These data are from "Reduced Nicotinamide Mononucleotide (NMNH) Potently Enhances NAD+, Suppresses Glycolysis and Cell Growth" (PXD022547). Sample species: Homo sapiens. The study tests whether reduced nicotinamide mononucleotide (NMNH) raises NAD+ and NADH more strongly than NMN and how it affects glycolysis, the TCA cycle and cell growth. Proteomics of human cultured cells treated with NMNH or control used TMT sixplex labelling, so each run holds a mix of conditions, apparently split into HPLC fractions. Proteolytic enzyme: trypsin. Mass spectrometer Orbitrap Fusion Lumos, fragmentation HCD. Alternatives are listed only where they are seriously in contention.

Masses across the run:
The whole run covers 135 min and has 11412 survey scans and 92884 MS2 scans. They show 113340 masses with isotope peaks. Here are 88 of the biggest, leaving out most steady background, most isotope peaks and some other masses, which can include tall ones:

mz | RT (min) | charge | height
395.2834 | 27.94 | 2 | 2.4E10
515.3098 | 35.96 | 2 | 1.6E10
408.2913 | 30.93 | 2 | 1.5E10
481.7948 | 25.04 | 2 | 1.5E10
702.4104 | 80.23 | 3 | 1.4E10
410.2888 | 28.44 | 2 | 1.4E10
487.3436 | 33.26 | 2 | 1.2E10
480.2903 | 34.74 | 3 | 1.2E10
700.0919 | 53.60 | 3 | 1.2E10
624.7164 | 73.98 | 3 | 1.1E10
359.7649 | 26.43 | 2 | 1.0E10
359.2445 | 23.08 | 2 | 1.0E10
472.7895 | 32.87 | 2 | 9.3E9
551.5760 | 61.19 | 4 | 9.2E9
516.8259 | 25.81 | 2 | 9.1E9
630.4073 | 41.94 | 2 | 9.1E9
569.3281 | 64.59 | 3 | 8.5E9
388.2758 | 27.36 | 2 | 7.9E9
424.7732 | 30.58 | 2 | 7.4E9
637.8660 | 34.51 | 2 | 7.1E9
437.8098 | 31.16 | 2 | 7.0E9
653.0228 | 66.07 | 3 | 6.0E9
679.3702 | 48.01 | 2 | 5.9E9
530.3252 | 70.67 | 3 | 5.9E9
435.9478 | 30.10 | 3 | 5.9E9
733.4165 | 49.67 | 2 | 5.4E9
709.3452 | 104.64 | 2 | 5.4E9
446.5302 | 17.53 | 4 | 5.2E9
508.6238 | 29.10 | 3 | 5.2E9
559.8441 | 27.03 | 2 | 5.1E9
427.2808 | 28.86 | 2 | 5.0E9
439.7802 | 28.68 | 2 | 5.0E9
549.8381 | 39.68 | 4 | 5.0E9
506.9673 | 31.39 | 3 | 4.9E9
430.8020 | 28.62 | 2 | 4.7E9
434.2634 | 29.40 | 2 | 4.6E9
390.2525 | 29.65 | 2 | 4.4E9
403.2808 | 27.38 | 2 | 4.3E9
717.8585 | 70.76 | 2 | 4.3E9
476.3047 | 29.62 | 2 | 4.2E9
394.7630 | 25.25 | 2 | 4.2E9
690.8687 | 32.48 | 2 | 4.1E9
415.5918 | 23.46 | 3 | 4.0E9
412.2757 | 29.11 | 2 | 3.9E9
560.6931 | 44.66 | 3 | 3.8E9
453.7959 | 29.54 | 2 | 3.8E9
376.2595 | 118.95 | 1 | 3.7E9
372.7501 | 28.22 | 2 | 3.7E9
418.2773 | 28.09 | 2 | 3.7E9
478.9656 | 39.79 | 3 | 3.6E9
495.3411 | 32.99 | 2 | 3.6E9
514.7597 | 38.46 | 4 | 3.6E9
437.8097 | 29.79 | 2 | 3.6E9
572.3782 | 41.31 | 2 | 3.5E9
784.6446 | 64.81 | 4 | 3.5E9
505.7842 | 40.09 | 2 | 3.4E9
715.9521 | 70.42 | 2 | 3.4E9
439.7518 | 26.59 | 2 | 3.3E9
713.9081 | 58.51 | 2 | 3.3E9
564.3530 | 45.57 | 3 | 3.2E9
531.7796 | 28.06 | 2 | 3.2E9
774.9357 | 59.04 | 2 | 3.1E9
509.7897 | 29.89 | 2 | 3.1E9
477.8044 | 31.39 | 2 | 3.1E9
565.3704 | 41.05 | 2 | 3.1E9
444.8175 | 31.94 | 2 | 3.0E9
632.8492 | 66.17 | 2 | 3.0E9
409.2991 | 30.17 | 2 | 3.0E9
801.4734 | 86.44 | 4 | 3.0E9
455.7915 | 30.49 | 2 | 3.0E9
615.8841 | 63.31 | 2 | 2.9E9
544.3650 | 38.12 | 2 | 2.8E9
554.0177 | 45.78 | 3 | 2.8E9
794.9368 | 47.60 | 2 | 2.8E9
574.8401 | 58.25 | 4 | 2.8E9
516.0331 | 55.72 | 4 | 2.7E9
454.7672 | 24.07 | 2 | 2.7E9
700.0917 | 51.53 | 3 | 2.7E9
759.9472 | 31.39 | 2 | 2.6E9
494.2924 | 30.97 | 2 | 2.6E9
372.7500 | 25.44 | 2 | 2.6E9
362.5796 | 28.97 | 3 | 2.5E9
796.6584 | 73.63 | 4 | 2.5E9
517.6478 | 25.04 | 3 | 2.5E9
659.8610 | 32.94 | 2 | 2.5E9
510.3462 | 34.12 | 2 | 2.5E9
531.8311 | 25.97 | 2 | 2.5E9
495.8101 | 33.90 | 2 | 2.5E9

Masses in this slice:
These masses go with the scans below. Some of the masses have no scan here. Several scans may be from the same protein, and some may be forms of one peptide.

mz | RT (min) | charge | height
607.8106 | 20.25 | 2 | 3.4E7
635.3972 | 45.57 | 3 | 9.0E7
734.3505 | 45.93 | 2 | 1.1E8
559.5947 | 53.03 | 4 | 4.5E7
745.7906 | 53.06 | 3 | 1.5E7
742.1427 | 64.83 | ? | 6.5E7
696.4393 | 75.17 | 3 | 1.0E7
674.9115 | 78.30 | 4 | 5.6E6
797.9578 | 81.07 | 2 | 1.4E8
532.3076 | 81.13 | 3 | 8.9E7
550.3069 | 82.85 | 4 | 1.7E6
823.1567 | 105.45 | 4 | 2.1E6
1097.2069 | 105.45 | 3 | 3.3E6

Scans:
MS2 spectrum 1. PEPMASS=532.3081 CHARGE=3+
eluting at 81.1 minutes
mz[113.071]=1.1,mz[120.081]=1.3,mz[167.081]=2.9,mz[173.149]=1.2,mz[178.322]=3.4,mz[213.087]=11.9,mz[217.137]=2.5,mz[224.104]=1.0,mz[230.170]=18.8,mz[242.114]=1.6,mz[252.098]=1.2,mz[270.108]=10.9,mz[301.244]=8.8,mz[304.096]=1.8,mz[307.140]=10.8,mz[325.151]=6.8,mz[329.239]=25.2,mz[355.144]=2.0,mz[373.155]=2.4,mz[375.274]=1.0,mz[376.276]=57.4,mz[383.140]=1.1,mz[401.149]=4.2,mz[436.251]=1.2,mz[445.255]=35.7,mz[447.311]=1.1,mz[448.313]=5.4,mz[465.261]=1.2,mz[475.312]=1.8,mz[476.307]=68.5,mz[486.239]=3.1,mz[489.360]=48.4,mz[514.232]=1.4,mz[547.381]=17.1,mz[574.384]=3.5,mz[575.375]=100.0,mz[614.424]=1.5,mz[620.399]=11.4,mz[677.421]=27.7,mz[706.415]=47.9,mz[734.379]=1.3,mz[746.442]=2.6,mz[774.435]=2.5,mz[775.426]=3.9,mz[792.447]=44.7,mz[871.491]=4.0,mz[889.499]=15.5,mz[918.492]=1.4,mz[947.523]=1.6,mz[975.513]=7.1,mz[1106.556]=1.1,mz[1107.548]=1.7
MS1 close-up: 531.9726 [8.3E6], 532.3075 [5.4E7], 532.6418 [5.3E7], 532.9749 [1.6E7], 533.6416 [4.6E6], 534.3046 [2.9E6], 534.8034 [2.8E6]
Ranked matches:
* (+229.16)-VFVMPN(+0.98)GMLK(+229.16) [99%]
Source protein: Proteasome activator complex subunit 3 (PSME3, P61289)
Matched peaks:
- 575.38: b3
- 476.31: b2
- 376.28: y1
- 489.36: y2
- 706.42: b4
- 792.45: y5
- 445.26: y6^2+
- 677.42: y4
- 329.24: b1
- 230.17: whole tag
- 547.38: a3
- 889.50: y6
- 213.09: internal PN(+0.98)
- 620.40: y3
- 270.11: internal PN(+0.98)G
- 301.24: a1
- 975.51: b7
- 448.31: a2
- 401.15: internal MPN(+0.98)G
- 775.43: y5-NH3
- 304.10: internal N(+0.98)GM
- 947.52: a7
- 918.49: b6
- 514.23: internal PN(+0.98)GML
- 120.08: imm. F
- 1106.56: b8

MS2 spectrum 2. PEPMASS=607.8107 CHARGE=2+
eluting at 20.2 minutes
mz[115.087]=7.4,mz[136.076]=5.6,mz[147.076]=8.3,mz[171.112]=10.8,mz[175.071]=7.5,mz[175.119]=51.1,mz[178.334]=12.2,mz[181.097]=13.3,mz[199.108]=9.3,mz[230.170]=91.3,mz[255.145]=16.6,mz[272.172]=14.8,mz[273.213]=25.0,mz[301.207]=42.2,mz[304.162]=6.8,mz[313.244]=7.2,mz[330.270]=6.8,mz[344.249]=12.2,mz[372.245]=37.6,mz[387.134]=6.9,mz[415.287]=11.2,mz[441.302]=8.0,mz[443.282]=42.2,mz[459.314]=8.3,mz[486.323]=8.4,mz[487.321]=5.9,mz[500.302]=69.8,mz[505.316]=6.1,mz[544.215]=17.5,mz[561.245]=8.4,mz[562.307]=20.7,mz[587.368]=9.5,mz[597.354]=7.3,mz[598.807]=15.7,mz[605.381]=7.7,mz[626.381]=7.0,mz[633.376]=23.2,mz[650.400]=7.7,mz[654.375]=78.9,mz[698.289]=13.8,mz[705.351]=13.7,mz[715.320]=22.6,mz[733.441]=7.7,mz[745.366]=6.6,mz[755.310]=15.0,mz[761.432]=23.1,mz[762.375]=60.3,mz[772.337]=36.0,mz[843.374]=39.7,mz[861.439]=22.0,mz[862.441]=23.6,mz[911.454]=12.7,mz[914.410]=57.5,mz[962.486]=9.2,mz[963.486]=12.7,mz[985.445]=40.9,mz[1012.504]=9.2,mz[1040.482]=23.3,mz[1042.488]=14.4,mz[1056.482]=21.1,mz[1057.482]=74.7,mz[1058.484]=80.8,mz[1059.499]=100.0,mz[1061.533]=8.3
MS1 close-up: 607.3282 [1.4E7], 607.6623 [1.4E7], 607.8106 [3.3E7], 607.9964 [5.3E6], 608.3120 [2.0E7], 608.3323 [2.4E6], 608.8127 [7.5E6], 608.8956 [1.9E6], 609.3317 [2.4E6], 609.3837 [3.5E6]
Ranked matches: not identified

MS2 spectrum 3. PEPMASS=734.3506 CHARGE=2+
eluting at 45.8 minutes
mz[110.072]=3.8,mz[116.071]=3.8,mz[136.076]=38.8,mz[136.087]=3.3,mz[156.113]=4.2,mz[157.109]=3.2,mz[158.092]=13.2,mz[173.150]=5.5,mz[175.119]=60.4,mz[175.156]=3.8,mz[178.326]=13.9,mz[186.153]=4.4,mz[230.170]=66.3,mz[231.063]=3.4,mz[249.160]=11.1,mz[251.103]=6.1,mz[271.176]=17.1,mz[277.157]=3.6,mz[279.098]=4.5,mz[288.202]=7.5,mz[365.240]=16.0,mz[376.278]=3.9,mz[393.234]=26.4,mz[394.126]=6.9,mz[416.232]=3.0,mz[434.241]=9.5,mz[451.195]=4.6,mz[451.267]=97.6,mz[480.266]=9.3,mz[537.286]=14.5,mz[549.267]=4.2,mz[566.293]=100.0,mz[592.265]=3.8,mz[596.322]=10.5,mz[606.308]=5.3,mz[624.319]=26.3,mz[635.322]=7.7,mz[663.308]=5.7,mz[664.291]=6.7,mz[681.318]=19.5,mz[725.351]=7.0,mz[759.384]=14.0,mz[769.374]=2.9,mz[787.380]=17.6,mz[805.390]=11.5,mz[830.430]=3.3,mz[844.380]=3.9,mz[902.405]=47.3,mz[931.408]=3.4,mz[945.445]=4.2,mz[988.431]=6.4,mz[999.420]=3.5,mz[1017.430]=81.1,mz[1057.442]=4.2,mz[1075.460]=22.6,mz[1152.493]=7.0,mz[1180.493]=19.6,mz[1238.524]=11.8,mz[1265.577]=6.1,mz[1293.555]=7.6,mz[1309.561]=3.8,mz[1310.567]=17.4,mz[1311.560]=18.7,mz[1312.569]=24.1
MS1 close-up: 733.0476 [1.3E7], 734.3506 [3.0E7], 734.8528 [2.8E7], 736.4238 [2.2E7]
Ranked matches:
* (+229.16)-YSGSYN(+0.98)DYLR [99%]
Source protein: RNA-binding protein 14 (RBM14, Q96PK6)
Matched peaks:
- 566.29: y4
- 451.27: y3
- 1017.43: b7
- 230.17: whole tag
- 175.12: y1
- 902.41: b6
- 136.08: imm. Y
- 393.23: b1
- 624.32: b4
- 1075.46: y9
- 1180.49: b8
- 681.32: y5
- 787.38: b5
- 271.18: y2-NH3
- 365.24: a1
- 537.29: b3
- 759.38: a5
- 158.09: y1-NH3
- 596.32: a4
- 434.24: y3-NH3
- 480.27: b2
- 288.20: y2
- 725.35: p-H2O^2+
- 394.13: internal YN(+0.98)D
- 664.29: y5-NH3
- 988.43: y8
- 251.10: internal SY
- 663.31: y5-H2O
- 606.31: b4-H2O
- 279.10: internal YN(+0.98)
- 549.27: y4-NH3
- 1057.44: y9-H2O
- 844.38: y6
- 999.42: b7-H2O
- 931.41: y7
- 157.11: y1-H2O
- 769.37: b5-H2O

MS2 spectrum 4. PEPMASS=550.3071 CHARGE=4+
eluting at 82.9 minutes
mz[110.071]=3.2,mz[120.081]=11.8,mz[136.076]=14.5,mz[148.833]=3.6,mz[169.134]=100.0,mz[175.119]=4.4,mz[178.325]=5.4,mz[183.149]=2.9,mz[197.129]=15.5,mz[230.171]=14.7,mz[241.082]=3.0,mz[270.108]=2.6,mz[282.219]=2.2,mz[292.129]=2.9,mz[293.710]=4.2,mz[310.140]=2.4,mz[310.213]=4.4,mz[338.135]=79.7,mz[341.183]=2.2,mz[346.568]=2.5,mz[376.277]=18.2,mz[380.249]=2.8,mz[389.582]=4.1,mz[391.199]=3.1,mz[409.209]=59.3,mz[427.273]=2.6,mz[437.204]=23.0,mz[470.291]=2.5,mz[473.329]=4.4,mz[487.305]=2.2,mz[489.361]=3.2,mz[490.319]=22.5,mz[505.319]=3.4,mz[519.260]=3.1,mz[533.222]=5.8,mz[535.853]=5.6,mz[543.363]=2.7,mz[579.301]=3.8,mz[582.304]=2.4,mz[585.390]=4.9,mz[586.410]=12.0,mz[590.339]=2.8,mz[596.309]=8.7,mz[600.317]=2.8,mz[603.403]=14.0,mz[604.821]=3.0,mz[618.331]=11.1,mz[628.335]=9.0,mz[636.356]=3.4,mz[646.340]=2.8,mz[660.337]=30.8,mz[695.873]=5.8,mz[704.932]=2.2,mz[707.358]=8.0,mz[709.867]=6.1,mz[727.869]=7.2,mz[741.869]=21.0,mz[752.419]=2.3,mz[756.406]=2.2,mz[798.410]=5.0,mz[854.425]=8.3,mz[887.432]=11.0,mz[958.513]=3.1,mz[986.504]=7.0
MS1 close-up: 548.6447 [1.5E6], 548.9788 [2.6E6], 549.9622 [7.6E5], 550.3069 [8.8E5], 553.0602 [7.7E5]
Ranked matches:
* (+229.16)-M(+15.99)MALDREVQYLLNK(+229.16) [60%]
* (+229.16)-MM(+15.99)ALDREVQYLLNK(+229.16) [30%]
The fragments leave the site open.
Source protein: Hypoxia up-regulated protein 1 (HYOU1, Q9Y4L1)
Matched peaks (top candidate):
- 660.34: b9^2+
- 490.32: y2
- 741.87: b10^2+
- 376.28: y1
- 230.17: whole tag
- 136.08: imm. Y
- 603.40: y3
- 596.31: b8^2+
- 798.41: b11^2+
- 585.39: y3-H2O
- 391.20: internal VQY

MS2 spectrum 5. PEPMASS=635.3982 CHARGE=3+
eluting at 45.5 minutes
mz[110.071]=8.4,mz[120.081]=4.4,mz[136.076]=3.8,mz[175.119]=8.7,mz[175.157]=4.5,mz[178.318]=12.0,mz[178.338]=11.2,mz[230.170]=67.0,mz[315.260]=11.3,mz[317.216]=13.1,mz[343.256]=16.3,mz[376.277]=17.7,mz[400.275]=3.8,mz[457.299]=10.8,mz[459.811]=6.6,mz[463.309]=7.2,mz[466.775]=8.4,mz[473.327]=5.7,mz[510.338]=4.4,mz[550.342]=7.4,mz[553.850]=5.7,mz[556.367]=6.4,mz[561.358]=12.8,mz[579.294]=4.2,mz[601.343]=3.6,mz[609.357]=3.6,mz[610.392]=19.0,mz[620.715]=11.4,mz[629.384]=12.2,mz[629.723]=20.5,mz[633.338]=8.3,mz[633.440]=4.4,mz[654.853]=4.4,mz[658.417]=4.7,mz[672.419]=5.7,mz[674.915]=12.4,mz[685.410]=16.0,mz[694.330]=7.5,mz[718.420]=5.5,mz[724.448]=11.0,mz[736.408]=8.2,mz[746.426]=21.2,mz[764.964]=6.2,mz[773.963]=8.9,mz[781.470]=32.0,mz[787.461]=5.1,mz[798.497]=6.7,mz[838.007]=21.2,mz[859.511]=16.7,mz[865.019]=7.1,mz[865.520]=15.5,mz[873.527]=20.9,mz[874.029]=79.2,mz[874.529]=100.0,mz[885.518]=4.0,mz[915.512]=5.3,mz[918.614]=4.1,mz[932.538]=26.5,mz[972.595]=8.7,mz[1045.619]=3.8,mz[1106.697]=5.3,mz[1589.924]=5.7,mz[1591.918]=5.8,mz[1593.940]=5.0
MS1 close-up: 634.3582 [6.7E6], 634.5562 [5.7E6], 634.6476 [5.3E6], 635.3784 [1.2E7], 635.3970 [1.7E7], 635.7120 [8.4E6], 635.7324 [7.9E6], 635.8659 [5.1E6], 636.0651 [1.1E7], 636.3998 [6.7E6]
Ranked matches:
* (+229.16)-INVELSTK(+229.16)GQK(+229.16) [99%]
Source protein: RNA-binding protein 14 (RBM14, Q96PK6)
Matched peaks:
- 230.17: whole tag
- 781.47: y10^2+
- 629.72: p-NH3^3+
- 610.39: y7^2+
- 376.28: y1
- 343.26: b1
- 685.41: b4
- 561.36: y3
- 674.92: y8^2+
- 315.26: a1
- 724.45: y9^2+
- 457.30: b2
- 798.50: b5
- 459.81: y4^2+
- 556.37: b3
- 764.96: b10^2+
- 672.42: b8^2+
- 553.85: y6^2+
- 1106.70: y6
- 510.34: y5^2+
- 918.61: y4
- 885.52: b6

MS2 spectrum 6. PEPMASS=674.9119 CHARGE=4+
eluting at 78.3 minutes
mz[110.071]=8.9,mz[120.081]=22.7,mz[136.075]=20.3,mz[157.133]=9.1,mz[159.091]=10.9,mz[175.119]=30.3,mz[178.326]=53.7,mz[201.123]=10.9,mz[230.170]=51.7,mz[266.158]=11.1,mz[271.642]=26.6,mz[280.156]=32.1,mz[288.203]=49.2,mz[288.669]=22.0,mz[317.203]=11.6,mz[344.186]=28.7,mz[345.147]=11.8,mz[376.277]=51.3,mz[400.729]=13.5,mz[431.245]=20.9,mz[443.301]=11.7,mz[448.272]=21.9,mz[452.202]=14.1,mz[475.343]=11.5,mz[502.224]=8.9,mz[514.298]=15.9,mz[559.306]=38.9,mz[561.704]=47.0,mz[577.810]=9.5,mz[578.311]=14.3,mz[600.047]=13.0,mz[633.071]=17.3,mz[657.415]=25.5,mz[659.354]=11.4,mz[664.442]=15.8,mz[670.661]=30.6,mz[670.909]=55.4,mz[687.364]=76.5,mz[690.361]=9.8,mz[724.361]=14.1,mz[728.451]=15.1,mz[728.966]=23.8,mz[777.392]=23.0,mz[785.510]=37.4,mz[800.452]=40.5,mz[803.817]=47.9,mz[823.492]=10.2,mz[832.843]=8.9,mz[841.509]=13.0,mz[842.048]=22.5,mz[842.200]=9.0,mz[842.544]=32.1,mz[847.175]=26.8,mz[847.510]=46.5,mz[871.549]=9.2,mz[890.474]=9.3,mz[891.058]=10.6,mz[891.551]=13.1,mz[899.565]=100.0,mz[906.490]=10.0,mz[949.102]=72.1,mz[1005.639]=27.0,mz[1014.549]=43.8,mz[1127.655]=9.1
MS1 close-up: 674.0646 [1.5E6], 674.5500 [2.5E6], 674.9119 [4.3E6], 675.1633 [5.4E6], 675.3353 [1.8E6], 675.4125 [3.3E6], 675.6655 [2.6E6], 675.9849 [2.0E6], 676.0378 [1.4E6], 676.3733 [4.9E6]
Ranked matches:
* (+229.16)-SNQQLVDIIEK(+229.16)VK(+229.16)PEIR [99%]
Source protein: Proteasome activator complex subunit 3 (PSME3, P61289)
Matched peaks:
- 899.57: y11^2+
- 687.36: b4
- 949.10: y12^2+
- 670.91: p-NH3^4+ 13C
- 230.17: whole tag
- 288.20: y2
- 803.82: b15^3+
- 561.70: y10^3+
- 1014.55: b7
- 800.45: b5
- 559.31: b3
- 785.51: y9^2+
- 842.54: y10^2+ 13C
- 670.66: p-NH3^4+
- 175.12: y1
- 1005.64: y13^2+
- 728.97: y8^2+
- 842.05: y10^2+
- 431.25: b2
- 633.07: y12^3+
- 514.30: y4
- 664.44: y7^2+
- 728.45: b13^3+
- 841.51: b16^3+
- 600.05: y11^3+
- 443.30: y7^3+
- 317.20: b1
- 891.06: y11-NH3^2+
- 871.55: y5

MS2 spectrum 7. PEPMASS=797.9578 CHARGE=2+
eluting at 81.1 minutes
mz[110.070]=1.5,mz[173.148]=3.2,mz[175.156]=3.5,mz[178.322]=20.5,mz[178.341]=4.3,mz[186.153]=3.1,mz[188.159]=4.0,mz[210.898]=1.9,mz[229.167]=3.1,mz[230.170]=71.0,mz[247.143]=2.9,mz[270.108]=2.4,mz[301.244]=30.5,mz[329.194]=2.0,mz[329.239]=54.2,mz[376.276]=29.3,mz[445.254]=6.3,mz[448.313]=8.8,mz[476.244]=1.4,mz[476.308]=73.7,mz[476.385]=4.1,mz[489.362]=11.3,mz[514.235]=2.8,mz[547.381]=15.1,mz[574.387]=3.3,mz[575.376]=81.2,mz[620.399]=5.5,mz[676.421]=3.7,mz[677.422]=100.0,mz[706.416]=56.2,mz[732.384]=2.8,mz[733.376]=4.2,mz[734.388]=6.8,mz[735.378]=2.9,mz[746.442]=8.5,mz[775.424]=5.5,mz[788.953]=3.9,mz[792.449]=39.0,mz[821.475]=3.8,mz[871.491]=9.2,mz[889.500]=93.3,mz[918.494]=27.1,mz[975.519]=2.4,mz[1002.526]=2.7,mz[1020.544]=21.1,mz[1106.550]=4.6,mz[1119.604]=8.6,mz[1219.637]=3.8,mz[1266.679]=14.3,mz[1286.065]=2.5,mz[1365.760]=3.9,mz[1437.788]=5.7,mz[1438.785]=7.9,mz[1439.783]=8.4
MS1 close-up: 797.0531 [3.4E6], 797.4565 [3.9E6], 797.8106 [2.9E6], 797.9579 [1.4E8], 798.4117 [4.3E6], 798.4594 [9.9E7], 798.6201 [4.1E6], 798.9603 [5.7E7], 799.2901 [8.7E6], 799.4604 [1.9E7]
Same neutral mass as scan 1, in a different charge state and at about the same time. The peaks in common include scan 1's b8, y1, y2, y3, y4, y5, y6 and y6^2+.
Ranked matches:
* (+229.16)-VFVMPN(+0.98)GMLK(+229.16) [99%]
Source protein: Proteasome activator complex subunit 3 (PSME3, P61289)
Matched peaks:
- 677.42: y4
- 889.50: y6
- 575.38: b3
- 476.31: b2
- 230.17: whole tag
- 706.42: b4
- 329.24: b1
- 792.45: y5
- 301.24: a1
- 376.28: y1
- 918.49: b6
- 1020.54: y7
- 547.38: a3
- 1266.68: y9
- 489.36: y2
- 448.31: a2
- 1119.60: y8
- 445.25: y6^2+
- 620.40: y3
- 775.42: y5-NH3
- 1106.55: b8
- 788.95: p-H2O^2+
- 1219.64: b9
- 247.14: internal FV
- 514.24: internal PN(+0.98)GML
- 270.11: internal PN(+0.98)G
- 975.52: b7

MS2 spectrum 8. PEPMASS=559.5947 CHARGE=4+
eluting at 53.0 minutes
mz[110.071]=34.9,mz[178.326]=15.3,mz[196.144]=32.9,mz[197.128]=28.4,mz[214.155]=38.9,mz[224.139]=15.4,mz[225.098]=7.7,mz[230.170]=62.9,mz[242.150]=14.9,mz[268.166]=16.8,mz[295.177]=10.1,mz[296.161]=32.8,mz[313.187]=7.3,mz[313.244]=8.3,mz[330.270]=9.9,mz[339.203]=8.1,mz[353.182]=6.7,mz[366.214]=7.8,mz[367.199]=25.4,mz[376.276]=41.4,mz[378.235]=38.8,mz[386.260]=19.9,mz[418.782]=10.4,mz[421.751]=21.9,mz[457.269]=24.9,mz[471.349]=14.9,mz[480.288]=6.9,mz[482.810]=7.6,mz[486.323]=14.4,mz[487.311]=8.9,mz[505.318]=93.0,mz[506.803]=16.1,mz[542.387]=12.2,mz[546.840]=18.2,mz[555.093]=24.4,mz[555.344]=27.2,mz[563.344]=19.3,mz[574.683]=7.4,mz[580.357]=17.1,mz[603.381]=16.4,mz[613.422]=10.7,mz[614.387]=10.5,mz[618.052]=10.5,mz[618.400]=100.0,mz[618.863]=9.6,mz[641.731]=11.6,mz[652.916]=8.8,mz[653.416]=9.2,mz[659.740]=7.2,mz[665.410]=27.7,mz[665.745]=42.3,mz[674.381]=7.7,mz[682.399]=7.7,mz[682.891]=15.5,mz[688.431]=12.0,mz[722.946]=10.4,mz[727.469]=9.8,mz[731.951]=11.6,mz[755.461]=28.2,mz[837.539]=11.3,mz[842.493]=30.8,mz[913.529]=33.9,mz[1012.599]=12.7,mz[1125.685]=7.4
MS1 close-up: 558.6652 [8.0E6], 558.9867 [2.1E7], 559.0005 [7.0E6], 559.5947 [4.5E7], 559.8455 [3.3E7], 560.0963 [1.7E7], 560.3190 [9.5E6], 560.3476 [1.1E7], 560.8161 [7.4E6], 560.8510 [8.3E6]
Ranked matches:
* QLAALK(+229.16)QQLVASHLEK(+229.16) [99%]
Source protein: Dynactin subunit 2 (DCTN2, Q13561)
Matched peaks:
- 618.40: y3
- 505.32: y2
- 230.17: whole tag
- 665.75: y14^3+ 13C
- 376.28: y1
- 214.16: a2
- 378.24: y4^2+
- 110.07: imm. H
- 913.53: y6
- 296.16: b3-NH3
- 842.49: y5
- 755.46: y4
- 665.41: y14^3+
- 555.34: p-NH3^4+
- 367.20: b4-NH3
- 457.27: y6^2+
- 555.09: p-H2O^4+
- 421.75: y5^2+
- 563.34: y8^2+
- 546.84: b8-H2O^2+
- 580.36: y11^3+
- 603.38: b9-H2O^2+
- 506.80: y7^2+
- 682.89: y10-NH3^2+
- 224.14: b2-H2O
- 471.35: internal LK(+229.16)
- 242.15: b2
- 486.32: internal K(+229.16)Q
- 1012.60: y7
- 542.39: internal ALK(+229.16)
- 688.43: b11-H2O^2+
- 731.95: b12-H2O^2+
- 641.73: y13^3+
- 837.54: b6-NH3
- 613.42: internal AALK(+229.16)
- 618.05: y12^3+
- 418.78: b6-H2O^2+
- 295.18: b3-H2O
- 727.47: internal LK(+229.16)QQ
- 618.86: y9-NH3^2+
- 653.42: b10-H2O^2+ 13C
- 487.31: y2-H2O
- 652.92: b10-H2O^2+
- 366.21: b4-H2O
- 225.10: internal SH
- 682.40: y10-H2O^2+
- 482.81: b7-H2O^2+
- 1125.69: y8
- 313.19: b3

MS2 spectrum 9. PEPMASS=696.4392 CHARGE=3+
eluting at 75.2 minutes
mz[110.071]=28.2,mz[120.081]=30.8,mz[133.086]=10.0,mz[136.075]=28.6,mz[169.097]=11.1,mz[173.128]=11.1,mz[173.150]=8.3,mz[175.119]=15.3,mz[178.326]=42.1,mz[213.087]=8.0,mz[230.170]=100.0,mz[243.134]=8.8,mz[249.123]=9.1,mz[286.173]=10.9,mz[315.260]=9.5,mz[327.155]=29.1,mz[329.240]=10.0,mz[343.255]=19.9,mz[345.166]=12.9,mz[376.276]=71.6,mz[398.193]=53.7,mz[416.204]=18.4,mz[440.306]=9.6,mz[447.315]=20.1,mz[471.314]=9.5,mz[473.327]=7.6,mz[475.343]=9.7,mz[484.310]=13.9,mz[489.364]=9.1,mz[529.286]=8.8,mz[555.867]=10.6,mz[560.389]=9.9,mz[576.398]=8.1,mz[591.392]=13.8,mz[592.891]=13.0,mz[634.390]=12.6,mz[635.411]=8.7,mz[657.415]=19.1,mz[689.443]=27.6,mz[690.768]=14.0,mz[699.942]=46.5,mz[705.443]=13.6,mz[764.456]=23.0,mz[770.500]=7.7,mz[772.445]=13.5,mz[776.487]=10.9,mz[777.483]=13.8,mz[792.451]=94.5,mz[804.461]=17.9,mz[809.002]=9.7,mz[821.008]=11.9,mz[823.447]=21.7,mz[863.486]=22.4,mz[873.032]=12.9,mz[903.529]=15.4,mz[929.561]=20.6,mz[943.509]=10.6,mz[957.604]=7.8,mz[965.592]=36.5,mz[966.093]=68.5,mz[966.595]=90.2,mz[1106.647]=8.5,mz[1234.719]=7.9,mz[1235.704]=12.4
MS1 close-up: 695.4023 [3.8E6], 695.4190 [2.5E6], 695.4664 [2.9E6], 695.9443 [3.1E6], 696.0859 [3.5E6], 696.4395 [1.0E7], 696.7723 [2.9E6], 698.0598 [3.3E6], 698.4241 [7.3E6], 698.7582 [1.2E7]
Ranked matches:
* (+229.16)-LQSVLGK(+229.16)VN(+0.98)EIAK(+229.16) [99%]
Source protein: Dynactin subunit 2 (DCTN2, Q13561)
Matched peaks:
- 230.17: whole tag
- 376.28: y1
- 699.94: b9^2+
- 689.44: y4
- 764.46: b10^2+
- 447.32: y2
- 343.26: b1
- 657.42: b4
- 804.46: y5
- 903.53: y6
- 690.77: p-NH3^3+
- 592.89: b7^2+
- 873.03: y12^2+
- 821.01: b11^2+
- 560.39: y3
- 809.00: y11^2+
- 315.26: a1
- 471.31: b2
- 770.50: b5

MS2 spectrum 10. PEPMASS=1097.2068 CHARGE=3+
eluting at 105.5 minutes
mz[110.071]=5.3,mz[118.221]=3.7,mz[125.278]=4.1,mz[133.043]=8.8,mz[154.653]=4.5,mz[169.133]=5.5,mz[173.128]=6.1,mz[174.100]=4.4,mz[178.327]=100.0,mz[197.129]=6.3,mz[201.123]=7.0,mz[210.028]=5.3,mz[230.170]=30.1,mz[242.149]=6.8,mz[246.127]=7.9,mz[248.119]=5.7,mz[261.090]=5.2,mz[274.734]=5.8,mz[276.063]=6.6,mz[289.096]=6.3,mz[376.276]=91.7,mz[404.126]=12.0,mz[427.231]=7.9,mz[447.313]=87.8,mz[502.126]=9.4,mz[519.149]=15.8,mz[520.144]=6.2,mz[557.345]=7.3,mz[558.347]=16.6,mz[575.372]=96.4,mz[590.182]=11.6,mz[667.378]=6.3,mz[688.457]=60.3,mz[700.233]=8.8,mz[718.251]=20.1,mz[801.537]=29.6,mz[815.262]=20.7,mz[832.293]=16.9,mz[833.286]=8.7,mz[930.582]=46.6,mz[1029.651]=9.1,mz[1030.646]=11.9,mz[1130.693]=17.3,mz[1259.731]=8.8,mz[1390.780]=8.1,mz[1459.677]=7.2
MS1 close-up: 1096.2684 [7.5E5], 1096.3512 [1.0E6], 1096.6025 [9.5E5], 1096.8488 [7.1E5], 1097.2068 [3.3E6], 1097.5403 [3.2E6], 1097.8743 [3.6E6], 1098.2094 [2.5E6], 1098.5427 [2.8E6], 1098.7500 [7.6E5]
Ranked matches:
* C(+57.02)DQDAQNPLSAGLQGAC(+57.02)LMETVELLQAK(+229.16) [99%]
Source protein: Dynactin subunit 2 (DCTN2, Q13561)
Matched peaks:
- 575.37: y3
- 376.28: y1
- 447.31: y2
- 688.46: y4
- 930.58: y6
- 230.17: whole tag
- 801.54: y5
- 815.26: b7-NH3
- 718.25: b6
- 1130.69: y8
- 832.29: b7
- 558.35: y3-NH3
- 519.15: b4
- 404.13: b3
- 590.18: b5
- 502.13: b4-NH3
- 1029.65: y7
- 700.23: b6-H2O
- 1259.73: y9
- 133.04: a1
- 1390.78: y10
- 557.35: y8-NH3^2+
- 201.12: internal LS
- 242.15: internal LQ
- 276.06: b2
- 289.10: internal GAC(+57.02)
- 173.13: internal LS-CO
- 261.09: internal ME

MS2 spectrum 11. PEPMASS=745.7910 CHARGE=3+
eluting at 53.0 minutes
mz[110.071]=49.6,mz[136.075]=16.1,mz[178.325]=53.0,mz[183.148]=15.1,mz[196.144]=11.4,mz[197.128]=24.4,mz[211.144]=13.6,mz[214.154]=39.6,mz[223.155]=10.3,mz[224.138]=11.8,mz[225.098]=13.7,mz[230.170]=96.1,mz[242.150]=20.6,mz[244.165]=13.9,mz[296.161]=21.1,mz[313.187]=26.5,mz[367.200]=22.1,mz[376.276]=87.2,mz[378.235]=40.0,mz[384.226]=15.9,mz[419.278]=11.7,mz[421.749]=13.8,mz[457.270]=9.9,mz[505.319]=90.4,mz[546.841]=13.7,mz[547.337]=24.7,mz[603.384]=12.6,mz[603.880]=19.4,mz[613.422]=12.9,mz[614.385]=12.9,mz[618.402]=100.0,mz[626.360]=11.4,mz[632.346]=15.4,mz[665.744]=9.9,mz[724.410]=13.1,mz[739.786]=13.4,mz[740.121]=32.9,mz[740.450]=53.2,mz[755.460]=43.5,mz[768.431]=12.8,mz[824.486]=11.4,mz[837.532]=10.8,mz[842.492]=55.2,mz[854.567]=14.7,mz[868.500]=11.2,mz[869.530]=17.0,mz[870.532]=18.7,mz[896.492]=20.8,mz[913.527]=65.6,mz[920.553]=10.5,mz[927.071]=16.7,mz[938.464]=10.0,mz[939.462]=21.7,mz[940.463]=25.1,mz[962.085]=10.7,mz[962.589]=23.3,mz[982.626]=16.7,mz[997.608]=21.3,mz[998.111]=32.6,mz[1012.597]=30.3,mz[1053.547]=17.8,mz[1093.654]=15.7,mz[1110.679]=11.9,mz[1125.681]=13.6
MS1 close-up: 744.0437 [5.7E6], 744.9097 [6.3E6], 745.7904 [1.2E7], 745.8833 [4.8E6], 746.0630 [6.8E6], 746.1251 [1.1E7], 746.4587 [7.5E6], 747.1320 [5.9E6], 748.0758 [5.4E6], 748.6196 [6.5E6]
The same neutral mass as scan 8, at another charge and at about the same time. Shared peaks include scan 8's y4, y4^2+, y5, y5^2+, y6, y6^2+, y7 and y8.
Ranked matches:
* QLAALK(+229.16)QQLVASHLEK(+229.16) [99%]
Source protein: Dynactin subunit 2 (DCTN2, Q13561)
Matched peaks:
- 618.40: y3
- 230.17: whole tag
- 505.32: y2
- 376.28: y1
- 913.53: y6
- 842.49: y5
- 740.45: p-NH3^3+ 13C
- 110.07: imm. H
- 755.46: y4
- 378.24: y4^2+
- 214.15: a2
- 740.12: p-NH3^3+
- 998.11: y14^2+ 13C
- 1012.60: y7
- 313.19: b3
- 547.34: b8-NH3^2+
- 962.59: y13^2+ 13C
- 367.20: b4-NH3
- 997.61: y14^2+
- 296.16: b3-NH3
- 896.49: y6-NH3
- 242.15: b2
- 603.88: b9-NH3^2+
- 982.63: b7
- 384.23: b4
- 1093.65: b8-NH3
- 854.57: b6
- 421.75: y5^2+
- 225.10: internal SH
- 546.84: b8-H2O^2+
- 1125.68: y8
- 739.79: p-H2O^3+
- 613.42: internal AALK(+229.16)
- 614.39: internal K(+229.16)QQ
- 603.38: b9-H2O^2+
- 1110.68: b8
- 224.14: b2-H2O
- 419.28: b6-NH3^2+
- 824.49: y5-H2O
- 837.53: b6-NH3
- 962.09: y13^2+
- 457.27: y6^2+

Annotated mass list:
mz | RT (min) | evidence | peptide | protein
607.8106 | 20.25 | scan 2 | unassigned | -
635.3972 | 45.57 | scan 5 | (+229.16)-INVELSTK(+229.16)GQK(+229.16) | RBM14
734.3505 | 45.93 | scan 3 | (+229.16)-YSGSYN(+0.98)DYLR | RBM14
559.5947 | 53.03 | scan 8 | QLAALK(+229.16)QQLVASHLEK(+229.16) | DCTN2
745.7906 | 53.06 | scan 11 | QLAALK(+229.16)QQLVASHLEK(+229.16) | DCTN2
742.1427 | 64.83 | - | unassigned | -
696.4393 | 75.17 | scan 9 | (+229.16)-LQSVLGK(+229.16)VN(+0.98)EIAK(+229.16) | DCTN2
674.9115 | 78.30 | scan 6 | (+229.16)-SNQQLVDIIEK(+229.16)VK(+229.16)PEIR | PSME3
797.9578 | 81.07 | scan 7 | (+229.16)-VFVMPN(+0.98)GMLK(+229.16) | PSME3
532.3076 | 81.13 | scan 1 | (+229.16)-VFVMPN(+0.98)GMLK(+229.16) | PSME3
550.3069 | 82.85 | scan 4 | (+229.16)-M(+15.99)MALDREVQYLLNK(+229.16) (site uncertain) | HYOU1
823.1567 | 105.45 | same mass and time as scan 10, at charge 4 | C(+57.02)DQDAQNPLSAGLQGAC(+57.02)LMETVELLQAK(+229.16) | DCTN2
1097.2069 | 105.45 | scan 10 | C(+57.02)DQDAQNPLSAGLQGAC(+57.02)LMETVELLQAK(+229.16) | DCTN2

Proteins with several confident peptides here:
- Scans 1, 6 and 7: 2 peptides of Proteasome activator complex subunit 3 (PSME3, P61289). These scans cover residues 101-127 of its 254 residues.
- Scans 3 and 5: 2 peptides of RNA-binding protein 14 (RBM14, Q96PK6). These scans cover residues 142-152 and 648-657 of its 669 residues.
- Scans 8, 9, 10 and 11: 3 peptides of Dynactin subunit 2 (DCTN2, Q13561). These scans cover residues 141-156, 240-267 and 283-295 of its 401 residues.